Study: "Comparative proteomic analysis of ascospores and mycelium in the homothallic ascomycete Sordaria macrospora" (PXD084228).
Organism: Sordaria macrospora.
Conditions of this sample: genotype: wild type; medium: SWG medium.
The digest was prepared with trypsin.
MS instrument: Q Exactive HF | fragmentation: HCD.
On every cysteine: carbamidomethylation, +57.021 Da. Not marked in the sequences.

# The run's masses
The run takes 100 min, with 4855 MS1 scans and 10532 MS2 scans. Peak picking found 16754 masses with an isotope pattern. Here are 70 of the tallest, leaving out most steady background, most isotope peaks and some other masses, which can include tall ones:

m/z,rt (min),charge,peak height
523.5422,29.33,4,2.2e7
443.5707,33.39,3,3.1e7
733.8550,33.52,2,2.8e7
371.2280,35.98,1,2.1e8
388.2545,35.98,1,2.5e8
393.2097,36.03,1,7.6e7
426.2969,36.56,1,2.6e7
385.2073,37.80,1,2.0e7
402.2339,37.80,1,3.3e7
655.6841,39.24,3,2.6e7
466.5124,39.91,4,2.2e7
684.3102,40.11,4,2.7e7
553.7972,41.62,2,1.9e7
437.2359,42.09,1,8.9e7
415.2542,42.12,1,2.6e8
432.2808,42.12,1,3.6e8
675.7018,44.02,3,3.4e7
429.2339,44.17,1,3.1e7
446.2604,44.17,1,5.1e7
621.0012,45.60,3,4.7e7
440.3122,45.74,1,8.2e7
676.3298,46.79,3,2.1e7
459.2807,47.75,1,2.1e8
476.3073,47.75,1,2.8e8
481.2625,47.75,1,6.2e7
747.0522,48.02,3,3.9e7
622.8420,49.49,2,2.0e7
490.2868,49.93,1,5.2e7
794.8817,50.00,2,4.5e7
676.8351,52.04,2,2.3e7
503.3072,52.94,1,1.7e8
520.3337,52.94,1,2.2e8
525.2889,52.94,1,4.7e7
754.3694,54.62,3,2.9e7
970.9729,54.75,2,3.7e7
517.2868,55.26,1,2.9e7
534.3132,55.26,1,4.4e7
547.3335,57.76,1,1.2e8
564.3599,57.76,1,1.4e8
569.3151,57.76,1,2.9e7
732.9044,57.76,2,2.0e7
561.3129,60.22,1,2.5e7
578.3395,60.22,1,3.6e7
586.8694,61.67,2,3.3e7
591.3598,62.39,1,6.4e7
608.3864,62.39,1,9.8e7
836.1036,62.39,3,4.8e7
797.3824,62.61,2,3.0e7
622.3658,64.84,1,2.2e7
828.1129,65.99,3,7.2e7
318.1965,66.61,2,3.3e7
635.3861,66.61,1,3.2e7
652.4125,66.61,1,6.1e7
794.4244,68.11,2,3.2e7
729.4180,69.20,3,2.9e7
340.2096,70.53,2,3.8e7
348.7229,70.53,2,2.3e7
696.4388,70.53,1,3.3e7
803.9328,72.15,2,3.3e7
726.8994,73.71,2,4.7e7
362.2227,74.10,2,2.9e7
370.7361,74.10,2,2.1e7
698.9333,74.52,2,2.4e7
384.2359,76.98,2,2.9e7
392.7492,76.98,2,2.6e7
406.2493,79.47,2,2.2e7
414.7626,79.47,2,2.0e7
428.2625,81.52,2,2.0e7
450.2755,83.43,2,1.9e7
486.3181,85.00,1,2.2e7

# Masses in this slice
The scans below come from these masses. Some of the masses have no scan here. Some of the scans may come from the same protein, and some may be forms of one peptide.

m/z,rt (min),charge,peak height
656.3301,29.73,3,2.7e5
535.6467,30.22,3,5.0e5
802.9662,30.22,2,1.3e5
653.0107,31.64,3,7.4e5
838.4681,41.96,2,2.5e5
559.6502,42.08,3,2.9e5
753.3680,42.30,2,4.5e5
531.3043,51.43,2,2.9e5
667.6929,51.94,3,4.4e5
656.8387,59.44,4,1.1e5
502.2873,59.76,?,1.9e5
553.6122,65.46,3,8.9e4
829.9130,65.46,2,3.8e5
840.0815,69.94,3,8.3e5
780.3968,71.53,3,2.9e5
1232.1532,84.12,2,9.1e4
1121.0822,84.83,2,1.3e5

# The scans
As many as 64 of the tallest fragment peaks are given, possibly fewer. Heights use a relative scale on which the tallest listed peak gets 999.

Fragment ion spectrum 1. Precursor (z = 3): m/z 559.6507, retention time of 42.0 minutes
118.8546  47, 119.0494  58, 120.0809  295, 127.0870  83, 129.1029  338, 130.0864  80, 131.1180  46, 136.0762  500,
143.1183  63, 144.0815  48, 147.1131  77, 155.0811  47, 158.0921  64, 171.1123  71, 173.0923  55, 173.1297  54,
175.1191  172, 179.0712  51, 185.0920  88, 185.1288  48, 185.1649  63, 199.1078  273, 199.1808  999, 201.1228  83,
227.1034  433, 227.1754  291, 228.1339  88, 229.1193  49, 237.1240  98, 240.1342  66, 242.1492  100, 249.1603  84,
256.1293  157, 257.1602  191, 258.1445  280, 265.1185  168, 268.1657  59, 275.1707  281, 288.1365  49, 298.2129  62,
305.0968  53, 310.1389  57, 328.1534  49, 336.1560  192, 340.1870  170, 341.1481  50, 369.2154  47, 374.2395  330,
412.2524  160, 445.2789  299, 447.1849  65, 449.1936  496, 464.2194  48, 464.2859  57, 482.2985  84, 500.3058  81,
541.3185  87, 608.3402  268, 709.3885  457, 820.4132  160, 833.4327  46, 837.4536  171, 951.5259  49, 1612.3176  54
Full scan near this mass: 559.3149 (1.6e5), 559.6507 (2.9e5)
ID: LIATTPELQTYAVQK with an M+1 precursor
Posterior probability: 99%
Protein: AP-1 complex subunit gamma (SMACR_04465, A0A8S8ZWY4)
Peak labels:
y1-H2O: 129.1029
y1-NH3: 130.0864
immonium Y: 136.0762
int(AV-CO): 143.1183
y1: 147.1131
int(AT-H2O): 155.0811
int(AV): 171.1123
int(AT): 173.0923
int(IA): 185.1288
int(TP): 199.1078
a2: 199.1808
int(PE): 227.1034
b2: 227.1754
int(VQ): 228.1339
int(TY-CO): 237.1240
int(LQ): 242.1492
y2-H2O: 257.1602
y2-NH3: 258.1445
int(TY): 265.1185
y2: 275.1707
b3: 298.2129
int(TPE-H2O): 310.1389
int(TPE): 328.1534
int(TYA): 336.1560
int(PEL): 340.1870
y3: 374.2395
y4: 445.2789
b5-H2O: 482.2985
b5: 500.3058
y5: 608.3402
y6: 709.3885
y7-NH3: 820.4132
y7: 837.4536

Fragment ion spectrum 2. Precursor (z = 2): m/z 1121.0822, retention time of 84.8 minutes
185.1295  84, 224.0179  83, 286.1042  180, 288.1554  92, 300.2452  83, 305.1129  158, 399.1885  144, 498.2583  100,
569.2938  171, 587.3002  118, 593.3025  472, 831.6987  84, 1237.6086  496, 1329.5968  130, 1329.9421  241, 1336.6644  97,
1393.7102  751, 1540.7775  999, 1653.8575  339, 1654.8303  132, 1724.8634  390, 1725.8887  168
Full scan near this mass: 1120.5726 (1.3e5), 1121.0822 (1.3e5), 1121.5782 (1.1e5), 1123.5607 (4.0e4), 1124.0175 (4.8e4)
ID: ESSLVAIFGVDPITFAPYASR with an M+1 precursor
Posterior probability: 90%
Protein: AMP-dependent synthetase/ligase domain-containing protein (SMACR_02381, A0A8S8ZQL4)
Peak labels:
int(AI): 185.1295
b3-H2O: 286.1042
int(SSL): 288.1554
b4-H2O: 399.1885
b5-H2O: 498.2583
b6-H2O: 569.2938
b6: 587.3002
y5: 593.3025
y11: 1237.6086
y13: 1393.7102
y14: 1540.7775
y15: 1653.8575

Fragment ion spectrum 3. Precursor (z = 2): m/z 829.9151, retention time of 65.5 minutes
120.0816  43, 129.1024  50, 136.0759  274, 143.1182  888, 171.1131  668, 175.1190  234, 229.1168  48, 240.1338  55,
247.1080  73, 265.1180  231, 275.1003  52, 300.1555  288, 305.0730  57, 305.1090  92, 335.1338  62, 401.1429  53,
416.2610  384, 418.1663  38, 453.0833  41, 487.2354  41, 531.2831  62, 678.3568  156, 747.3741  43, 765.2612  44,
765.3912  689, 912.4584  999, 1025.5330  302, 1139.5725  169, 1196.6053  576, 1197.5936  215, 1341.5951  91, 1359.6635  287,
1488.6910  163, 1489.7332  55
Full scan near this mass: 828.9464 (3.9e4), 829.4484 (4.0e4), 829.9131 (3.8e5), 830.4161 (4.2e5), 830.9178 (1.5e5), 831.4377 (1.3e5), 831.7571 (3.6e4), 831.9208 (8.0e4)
ID: AVEYGNLFSFDQIR
Posterior probability: 99%
Protein: AP-1 complex subunit gamma (SMACR_04465, A0A8S8ZWY4)
Peak labels:
immonium F: 120.0816
immonium Y: 136.0759
a2: 143.1182
b2: 171.1131
y1: 175.1190
int(VE): 229.1168
b3: 300.1555
int(YGN): 335.1338
y3: 416.2610
y4: 531.2831
y5: 678.3568
b7: 747.3741
y6: 765.3912
y7: 912.4584
y8: 1025.5330
y9: 1139.5725
y10: 1196.6053
y11: 1359.6635
y12: 1488.6910

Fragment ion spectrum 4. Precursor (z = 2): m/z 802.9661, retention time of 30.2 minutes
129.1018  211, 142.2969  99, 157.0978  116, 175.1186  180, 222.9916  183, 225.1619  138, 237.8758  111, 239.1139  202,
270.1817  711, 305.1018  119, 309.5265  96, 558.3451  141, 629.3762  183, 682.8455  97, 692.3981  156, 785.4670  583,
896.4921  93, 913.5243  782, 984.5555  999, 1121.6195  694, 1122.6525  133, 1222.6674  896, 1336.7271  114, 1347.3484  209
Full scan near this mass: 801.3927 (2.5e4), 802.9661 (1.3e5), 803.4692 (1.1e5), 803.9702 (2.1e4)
ID: GVLITHAQGVAGIAAAR
Posterior probability: 99%
Protein: AMP-dependent synthetase/ligase domain-containing protein (SMACR_02381, A0A8S8ZQL4)
Peak labels:
a2: 129.1018
b2: 157.0978
y1: 175.1186
int(TH): 239.1139
b3: 270.1817
y6: 558.3451
y7: 629.3762
b7: 692.3981
y9: 785.4670
y10-NH3: 896.4921
y10: 913.5243
y11: 984.5555
y12: 1121.6195
y13: 1222.6674

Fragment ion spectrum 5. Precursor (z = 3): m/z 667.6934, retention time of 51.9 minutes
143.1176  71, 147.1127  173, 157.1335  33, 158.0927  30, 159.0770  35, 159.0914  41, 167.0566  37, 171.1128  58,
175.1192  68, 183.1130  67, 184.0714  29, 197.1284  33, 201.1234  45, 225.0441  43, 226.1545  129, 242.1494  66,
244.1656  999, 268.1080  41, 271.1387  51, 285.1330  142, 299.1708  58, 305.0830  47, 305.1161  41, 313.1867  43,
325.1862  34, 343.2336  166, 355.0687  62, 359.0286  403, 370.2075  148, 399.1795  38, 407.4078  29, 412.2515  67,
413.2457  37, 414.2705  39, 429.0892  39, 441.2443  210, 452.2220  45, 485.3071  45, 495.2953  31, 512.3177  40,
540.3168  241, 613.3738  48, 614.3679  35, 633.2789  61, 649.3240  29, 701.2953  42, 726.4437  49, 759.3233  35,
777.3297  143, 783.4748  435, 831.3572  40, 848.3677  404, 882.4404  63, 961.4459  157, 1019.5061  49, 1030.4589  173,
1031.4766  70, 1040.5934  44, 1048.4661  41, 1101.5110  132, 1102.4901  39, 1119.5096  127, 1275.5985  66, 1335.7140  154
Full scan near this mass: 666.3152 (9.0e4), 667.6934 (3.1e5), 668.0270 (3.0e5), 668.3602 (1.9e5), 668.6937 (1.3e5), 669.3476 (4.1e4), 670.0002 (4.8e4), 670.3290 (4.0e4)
ID: FHNSFSGALSAVGLQAAVPK
Posterior probability: 99%
Protein: AP-1 complex subunit gamma (SMACR_04465, A0A8S8ZWY4)
Peak labels:
int(AV-CO): 143.1176
y1: 147.1127
int(SA): 159.0770
int(AV): 171.1128
int(LS-H2O): 183.1130
int(VP): 197.1284
int(LS): 201.1234
y2-H2O: 226.1545
int(LQ): 242.1494
y2: 244.1656
int(QAA): 271.1387
b2: 285.1330
int(GLQ): 299.1708
int(LQA): 313.1867
y3: 343.2336
int(GLQA): 370.2075
b3: 399.1795
y4: 414.2705
y5: 485.3071
y6: 613.3738
b5: 633.2789
y7: 726.4437
b7-H2O: 759.3233
b7: 777.3297
y8: 783.4748
b8-NH3: 831.3572
b8: 848.3677
b9: 961.4459
b10-H2O: 1030.4589
b10-NH3: 1031.4766
y11: 1040.5934
b10: 1048.4661
b11-H2O: 1101.5110
b11-NH3: 1102.4901
b11: 1119.5096
b13: 1275.5985

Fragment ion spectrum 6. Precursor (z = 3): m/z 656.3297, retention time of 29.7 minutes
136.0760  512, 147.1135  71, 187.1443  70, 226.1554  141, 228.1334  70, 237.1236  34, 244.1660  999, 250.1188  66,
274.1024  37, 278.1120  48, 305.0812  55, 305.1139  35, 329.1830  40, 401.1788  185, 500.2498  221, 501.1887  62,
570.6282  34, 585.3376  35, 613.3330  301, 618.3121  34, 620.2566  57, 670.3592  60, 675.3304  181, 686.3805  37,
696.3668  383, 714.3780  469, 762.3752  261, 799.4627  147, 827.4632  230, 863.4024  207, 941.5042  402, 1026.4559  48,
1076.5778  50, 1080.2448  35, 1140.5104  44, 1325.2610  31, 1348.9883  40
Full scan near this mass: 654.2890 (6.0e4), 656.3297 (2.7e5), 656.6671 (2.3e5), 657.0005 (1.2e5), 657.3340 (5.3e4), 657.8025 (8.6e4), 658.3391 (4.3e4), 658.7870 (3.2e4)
ID: REDVLTINYTSGTTGDPK
Posterior probability: 99%
Protein: AMP-dependent synthetase/ligase domain-containing protein (SMACR_02381, A0A8S8ZQL4)
Peak labels:
immonium Y: 136.0760
y1: 147.1135
y2-H2O: 226.1554
int(IN): 228.1334
y2: 244.1660
int(NY-CO): 250.1188
int(TGD): 274.1024
int(NY): 278.1120
int(TIN): 329.1830
b3: 401.1788
b4: 500.2498
a5: 585.3376
b5: 613.3330
y6: 618.3121
y7: 675.3304
a6: 686.3805
b6-H2O: 696.3668
b6: 714.3780
y8: 762.3752
b7: 827.4632
y9: 863.4024
b8: 941.5042
y11: 1140.5104

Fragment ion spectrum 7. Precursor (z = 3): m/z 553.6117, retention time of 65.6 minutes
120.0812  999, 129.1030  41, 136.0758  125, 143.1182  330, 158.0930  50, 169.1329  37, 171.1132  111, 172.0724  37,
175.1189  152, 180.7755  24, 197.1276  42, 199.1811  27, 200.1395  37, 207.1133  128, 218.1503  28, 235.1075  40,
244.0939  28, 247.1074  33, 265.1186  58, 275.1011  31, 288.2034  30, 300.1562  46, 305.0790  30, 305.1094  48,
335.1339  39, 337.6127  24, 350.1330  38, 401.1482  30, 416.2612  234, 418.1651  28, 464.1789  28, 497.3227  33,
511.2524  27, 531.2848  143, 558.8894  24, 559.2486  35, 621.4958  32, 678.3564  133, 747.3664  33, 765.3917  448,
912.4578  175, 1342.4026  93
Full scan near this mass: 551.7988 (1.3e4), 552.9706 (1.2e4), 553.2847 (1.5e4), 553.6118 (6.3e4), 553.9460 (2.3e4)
The same neutral mass as scan 3, in a different charge state and at about the same time. Shared peaks include scan 3's b3, b7, y1, y3, y4, y5, y6 and y7.
ID: AVEYGNLFSFDQIR
Posterior probability: 99%
Protein: AP-1 complex subunit gamma (SMACR_04465, A0A8S8ZWY4)
Peak labels:
immonium F: 120.0812
immonium Y: 136.0758
a2: 143.1182
y1-NH3: 158.0930
b2: 171.1132
int(GN): 172.0724
y1: 175.1189
int(FS-CO): 207.1133
int(FS): 235.1075
int(DQ): 244.0939
y2: 288.2034
b3: 300.1562
int(YGN): 335.1339
int(EYG): 350.1330
y3: 416.2612
int(EYGN): 464.1789
y4: 531.2848
y5: 678.3564
b7: 747.3664
y6: 765.3917
y7: 912.4578

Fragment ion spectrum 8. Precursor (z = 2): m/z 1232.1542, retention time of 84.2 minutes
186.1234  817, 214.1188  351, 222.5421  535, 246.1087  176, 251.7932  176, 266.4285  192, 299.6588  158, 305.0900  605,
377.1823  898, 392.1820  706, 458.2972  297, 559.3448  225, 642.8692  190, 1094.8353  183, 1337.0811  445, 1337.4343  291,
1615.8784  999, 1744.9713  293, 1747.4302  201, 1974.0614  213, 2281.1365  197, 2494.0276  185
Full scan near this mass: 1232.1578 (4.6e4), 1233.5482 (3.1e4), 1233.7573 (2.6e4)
ID: NVYLDIEPFTIENELLTPTLK with an M+1 precursor
Posterior probability: 85%
Protein: AMP-dependent synthetase/ligase domain-containing protein (SMACR_02381, A0A8S8ZQL4)
Peak labels:
a2: 186.1234
b2: 214.1188
b3: 377.1823
int(YLD): 392.1820
y4: 458.2972
y5: 559.3448

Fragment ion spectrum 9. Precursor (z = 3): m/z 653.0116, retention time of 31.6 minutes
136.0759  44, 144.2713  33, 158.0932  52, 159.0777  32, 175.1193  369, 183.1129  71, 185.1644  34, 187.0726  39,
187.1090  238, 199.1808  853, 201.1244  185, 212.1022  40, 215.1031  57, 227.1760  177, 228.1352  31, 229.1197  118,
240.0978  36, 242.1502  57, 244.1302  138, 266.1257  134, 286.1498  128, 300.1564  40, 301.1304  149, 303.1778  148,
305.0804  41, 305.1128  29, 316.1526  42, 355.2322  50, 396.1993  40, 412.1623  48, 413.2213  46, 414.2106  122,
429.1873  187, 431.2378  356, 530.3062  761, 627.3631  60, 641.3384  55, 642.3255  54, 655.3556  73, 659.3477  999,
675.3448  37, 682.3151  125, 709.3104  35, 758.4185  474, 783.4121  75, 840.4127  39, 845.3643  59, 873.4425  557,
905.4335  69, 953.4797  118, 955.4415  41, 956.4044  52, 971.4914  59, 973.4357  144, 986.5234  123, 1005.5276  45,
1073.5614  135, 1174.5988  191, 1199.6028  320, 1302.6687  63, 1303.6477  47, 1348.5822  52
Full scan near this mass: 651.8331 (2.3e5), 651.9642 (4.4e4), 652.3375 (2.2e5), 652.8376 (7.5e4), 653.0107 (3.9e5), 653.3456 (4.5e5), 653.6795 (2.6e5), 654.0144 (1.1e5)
ID: LLQYHQTSLDVEVQQR
Posterior probability: 99%
Protein: AP-1 complex subunit gamma (SMACR_04465, A0A8S8ZWY4)
Peak labels:
immonium Y: 136.0759
y1-NH3: 158.0932
y1: 175.1193
int(SL-H2O): 183.1129
int(DV-CO): 187.1090
a2: 199.1808
int(SL): 201.1244
int(DV): 215.1031
b2: 227.1760
int(VQ): 228.1352
int(LD): 229.1197
int(LQ): 242.1502
int(HQ): 266.1257
y2-NH3: 286.1498
int(YH): 301.1304
y2: 303.1778
int(SLD): 316.1526
b3: 355.2322
y3-NH3: 414.2106
int(QYH): 429.1873
y3: 431.2378
y4: 530.3062
a5: 627.3631
y5-H2O: 641.3384
y5-NH3: 642.3255
b5: 655.3556
y5: 659.3477
y6: 758.4185
b6: 783.4121
y7: 873.4425
b8-H2O: 953.4797
b8: 971.4914
y8: 986.5234
y9: 1073.5614
y10: 1174.5988
b10: 1199.6028
y11: 1302.6687

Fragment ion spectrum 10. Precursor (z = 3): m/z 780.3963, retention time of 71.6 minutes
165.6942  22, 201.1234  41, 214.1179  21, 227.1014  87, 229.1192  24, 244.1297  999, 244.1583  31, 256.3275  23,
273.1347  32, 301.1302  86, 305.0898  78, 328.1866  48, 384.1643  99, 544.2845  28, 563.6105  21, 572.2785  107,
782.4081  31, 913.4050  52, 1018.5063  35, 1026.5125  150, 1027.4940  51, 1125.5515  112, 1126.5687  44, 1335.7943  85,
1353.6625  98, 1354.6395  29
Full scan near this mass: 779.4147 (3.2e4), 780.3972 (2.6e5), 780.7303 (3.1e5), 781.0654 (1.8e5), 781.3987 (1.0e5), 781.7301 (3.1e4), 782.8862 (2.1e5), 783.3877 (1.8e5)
ID: IGYTHPTAGQVLDLVNWTEPQ
Posterior probability: 90%
Protein: AP-1 complex subunit gamma (SMACR_04465, A0A8S8ZWY4)
Peak labels:
int(VN): 214.1179
y2-NH3: 227.1014
y2: 244.1297
int(VLD): 328.1866
a5: 544.2845
b5: 572.2785
b10: 1026.5125
b11: 1125.5515
b13: 1353.6625

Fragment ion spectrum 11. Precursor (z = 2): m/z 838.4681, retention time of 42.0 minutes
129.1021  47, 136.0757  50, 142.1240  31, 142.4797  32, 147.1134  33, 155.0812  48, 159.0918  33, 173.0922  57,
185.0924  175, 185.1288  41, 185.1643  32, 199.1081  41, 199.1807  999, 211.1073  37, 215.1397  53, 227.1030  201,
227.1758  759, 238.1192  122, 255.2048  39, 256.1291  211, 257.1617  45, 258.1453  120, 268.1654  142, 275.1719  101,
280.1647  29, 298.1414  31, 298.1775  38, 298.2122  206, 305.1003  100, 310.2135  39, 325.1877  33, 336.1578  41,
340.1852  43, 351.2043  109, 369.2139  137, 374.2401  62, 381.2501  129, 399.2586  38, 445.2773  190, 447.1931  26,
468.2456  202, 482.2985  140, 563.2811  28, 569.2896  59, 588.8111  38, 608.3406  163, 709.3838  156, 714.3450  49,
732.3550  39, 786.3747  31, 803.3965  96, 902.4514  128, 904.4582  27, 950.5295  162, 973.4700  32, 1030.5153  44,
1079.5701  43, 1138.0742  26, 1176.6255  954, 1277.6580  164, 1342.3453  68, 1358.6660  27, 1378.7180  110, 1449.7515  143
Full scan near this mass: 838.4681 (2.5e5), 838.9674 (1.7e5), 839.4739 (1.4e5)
ID: LIATTPELQTYAVQK
Posterior probability: 99%
Protein: AP-1 complex subunit gamma (SMACR_04465, A0A8S8ZWY4)
Peak labels:
y1-H2O: 129.1021
immonium Y: 136.0757
y1: 147.1134
int(AT-H2O): 155.0812
int(AT): 173.0922
int(IA): 185.1288
int(TP): 199.1081
a2: 199.1807
int(PE): 227.1030
b2: 227.1758
y2-H2O: 257.1617
y2-NH3: 258.1453
y2: 275.1719
b3: 298.2122
int(TYA): 336.1578
int(PEL): 340.1852
y3: 374.2401
b4-H2O: 381.2501
b4: 399.2586
y4: 445.2773
int(PELQ): 468.2456
b5-H2O: 482.2985
int(PELQT): 569.2896
y10 2+: 588.8111
y5: 608.3406
y6: 709.3838
int(PELQTY): 732.3550
y8: 950.5295
y9: 1079.5701
y10: 1176.6255
y11: 1277.6580
y12: 1378.7180
y13: 1449.7515

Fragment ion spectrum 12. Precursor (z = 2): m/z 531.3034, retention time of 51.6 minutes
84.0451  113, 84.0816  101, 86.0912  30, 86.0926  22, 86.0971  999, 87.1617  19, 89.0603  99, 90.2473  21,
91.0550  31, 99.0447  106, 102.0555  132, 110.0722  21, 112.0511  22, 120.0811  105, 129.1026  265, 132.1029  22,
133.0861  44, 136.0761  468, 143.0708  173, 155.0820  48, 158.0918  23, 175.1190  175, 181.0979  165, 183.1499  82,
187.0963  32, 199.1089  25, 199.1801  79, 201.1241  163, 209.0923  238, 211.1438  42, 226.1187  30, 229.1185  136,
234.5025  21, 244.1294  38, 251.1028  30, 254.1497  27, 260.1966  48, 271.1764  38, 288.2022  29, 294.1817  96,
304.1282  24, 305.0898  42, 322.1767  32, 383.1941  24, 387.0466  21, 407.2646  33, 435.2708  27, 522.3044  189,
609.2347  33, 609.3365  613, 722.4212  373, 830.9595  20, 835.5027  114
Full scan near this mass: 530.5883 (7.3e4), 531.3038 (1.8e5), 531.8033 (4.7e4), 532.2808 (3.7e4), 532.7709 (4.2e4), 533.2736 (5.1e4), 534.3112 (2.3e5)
ID: EPILSSFIR
Posterior probability: 99%
Protein: AP-1 complex subunit gamma (SMACR_04465, A0A8S8ZWY4)
Peak labels:
immonium E-H2O: 84.0451
immonium L/I: 86.0971
a1: 102.0555
immonium F: 120.0811
y1-NH3: 158.0918
y1: 175.1190
int(PI-CO): 183.1499
a2: 199.1089
int(LS): 201.1241
b2-H2O: 209.0923
int(PI): 211.1438
y2-NH3: 271.1764
y2: 288.2022
b3-H2O: 322.1767
y3: 435.2708
y4: 522.3044
y5: 609.3365
y6: 722.4212
y7: 835.5027

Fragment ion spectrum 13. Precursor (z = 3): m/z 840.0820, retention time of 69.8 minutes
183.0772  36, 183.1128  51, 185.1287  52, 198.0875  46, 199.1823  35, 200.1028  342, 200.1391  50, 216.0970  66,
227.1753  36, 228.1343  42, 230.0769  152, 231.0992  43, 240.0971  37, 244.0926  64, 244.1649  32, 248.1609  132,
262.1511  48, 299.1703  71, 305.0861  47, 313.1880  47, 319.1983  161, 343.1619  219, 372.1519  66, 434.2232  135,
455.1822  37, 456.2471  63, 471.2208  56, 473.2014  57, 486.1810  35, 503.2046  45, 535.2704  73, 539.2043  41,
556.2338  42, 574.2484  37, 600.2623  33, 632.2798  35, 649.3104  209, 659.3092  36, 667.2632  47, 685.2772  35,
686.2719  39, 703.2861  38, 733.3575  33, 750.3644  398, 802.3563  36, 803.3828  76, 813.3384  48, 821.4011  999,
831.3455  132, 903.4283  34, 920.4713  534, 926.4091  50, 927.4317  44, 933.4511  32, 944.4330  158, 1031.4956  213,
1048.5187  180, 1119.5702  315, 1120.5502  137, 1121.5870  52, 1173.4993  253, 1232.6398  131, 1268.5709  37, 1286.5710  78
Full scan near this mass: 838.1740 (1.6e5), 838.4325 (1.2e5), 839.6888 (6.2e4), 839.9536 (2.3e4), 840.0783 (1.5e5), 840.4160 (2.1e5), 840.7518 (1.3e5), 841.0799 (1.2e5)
ID: GDAQTTEQINDILAQVATNTDATK
Posterior probability: 99%
Protein: AP-1 complex subunit gamma (SMACR_04465, A0A8S8ZWY4)
Peak labels:
int(LA): 185.1287
int(IL-CO): 199.1823
int(AQ): 200.1028
int(IN-CO): 200.1391
a3: 216.0970
int(IL): 227.1753
int(IN): 228.1343
int(ND): 230.0769
int(TE): 231.0992
b3: 244.0926
y2: 248.1609
int(AQV): 299.1703
int(LAQ): 313.1880
y3: 319.1983
int(IND): 343.1619
b4: 372.1519
y4: 434.2232
b5-H2O: 455.1822
int(INDI): 456.2471
int(QIND): 471.2208
b5: 473.2014
y5: 535.2704
b6-H2O: 556.2338
b6: 574.2484
y6-NH3: 632.2798
y6: 649.3104
b7-H2O: 685.2772
b7-NH3: 686.2719
b7: 703.2861
y7: 750.3644
y8-H2O: 803.3828
b8-H2O: 813.3384
y8: 821.4011
b8: 831.3455
y9-NH3: 903.4283
y9: 920.4713
b9-H2O: 926.4091
b9: 944.4330
y10-NH3: 1031.4956
y10: 1048.5187
y11: 1119.5702
b11: 1173.4993
y12: 1232.6398
b12-H2O: 1268.5709
b12: 1286.5710

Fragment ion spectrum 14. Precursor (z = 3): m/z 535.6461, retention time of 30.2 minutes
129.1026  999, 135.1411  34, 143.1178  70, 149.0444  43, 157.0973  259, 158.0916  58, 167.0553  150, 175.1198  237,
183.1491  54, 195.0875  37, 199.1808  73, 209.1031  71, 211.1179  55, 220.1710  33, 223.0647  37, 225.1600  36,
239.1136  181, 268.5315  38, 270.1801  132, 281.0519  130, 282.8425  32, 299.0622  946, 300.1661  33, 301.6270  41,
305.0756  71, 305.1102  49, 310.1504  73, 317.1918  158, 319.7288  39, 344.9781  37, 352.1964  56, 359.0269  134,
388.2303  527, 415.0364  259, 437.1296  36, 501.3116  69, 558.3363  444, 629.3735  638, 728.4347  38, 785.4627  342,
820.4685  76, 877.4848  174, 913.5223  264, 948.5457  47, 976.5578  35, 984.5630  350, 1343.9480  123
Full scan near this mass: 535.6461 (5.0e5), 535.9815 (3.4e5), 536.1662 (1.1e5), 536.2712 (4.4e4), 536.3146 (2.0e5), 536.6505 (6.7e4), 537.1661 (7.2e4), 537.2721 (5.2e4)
The same neutral mass as scan 4, in a different charge state and at about the same time. The peaks in common include scan 4's b2, b3, y1, y6, y7, y9, y10 and y11.
ID: GVLITHAQGVAGIAAAR
Posterior probability: 99%
Protein: AMP-dependent synthetase/ligase domain-containing protein (SMACR_02381, A0A8S8ZQL4)
Peak labels:
a2: 129.1026
b2: 157.0973
y1-NH3: 158.0916
y1: 175.1198
int(HA): 209.1031
int(TH-CO): 211.1179
int(TH): 239.1136
b3: 270.1801
y3-NH3: 300.1661
int(THA): 310.1504
y3: 317.1918
int(ITH): 352.1964
y4: 388.2303
y5: 501.3116
y6: 558.3363
y7: 629.3735
y8: 728.4347
y9: 785.4627
b8: 820.4685
b9: 877.4848
y10: 913.5223
b10: 976.5578
y11: 984.5630

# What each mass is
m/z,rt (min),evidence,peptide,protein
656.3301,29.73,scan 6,REDVLTINYTSGTTGDPK,AMP-dependent synthetase/ligase domain-containing protein (A0A8S8ZQL4)
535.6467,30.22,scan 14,GVLITHAQGVAGIAAAR,AMP-dependent synthetase/ligase domain-containing protein (A0A8S8ZQL4)
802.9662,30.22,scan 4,GVLITHAQGVAGIAAAR,AMP-dependent synthetase/ligase domain-containing protein (A0A8S8ZQL4)
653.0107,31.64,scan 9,LLQYHQTSLDVEVQQR,AP-1 complex subunit gamma (A0A8S8ZWY4)
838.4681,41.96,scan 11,LIATTPELQTYAVQK,AP-1 complex subunit gamma (A0A8S8ZWY4)
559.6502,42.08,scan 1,LIATTPELQTYAVQK with an M+1 precursor,AP-1 complex subunit gamma (A0A8S8ZWY4)
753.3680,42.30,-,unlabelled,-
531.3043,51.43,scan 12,EPILSSFIR,AP-1 complex subunit gamma (A0A8S8ZWY4)
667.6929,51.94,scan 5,FHNSFSGALSAVGLQAAVPK,AP-1 complex subunit gamma (A0A8S8ZWY4)
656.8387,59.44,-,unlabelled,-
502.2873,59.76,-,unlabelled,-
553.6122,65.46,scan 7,AVEYGNLFSFDQIR,AP-1 complex subunit gamma (A0A8S8ZWY4)
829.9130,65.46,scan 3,AVEYGNLFSFDQIR,AP-1 complex subunit gamma (A0A8S8ZWY4)
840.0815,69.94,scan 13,GDAQTTEQINDILAQVATNTDATK,AP-1 complex subunit gamma (A0A8S8ZWY4)
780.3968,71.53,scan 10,IGYTHPTAGQVLDLVNWTEPQ,AP-1 complex subunit gamma (A0A8S8ZWY4)
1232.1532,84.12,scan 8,NVYLDIEPFTIENELLTPTLK with an M+1 precursor,AMP-dependent synthetase/ligase domain-containing protein (A0A8S8ZQL4)
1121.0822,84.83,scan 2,ESSLVAIFGVDPITFAPYASR with an M+1 precursor,AMP-dependent synthetase/ligase domain-containing protein (A0A8S8ZQL4)

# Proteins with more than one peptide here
- Scans 1, 3, 5, 7, 9, 10, 11, 12 and 13: 7 peptides of AP-1 complex subunit gamma (SMACR_04465, A0A8S8ZWY4). These scans cover residues 264-287, 440-463, 556-585, 763-782 and 821-841 of its 841 residues.
- Scans 2, 4, 6, 8 and 14: 4 peptides of AMP-dependent synthetase/ligase domain-containing protein (SMACR_02381, A0A8S8ZQL4). These scans cover residues 253-287, 586-606 and 654-674 of its 705 residues.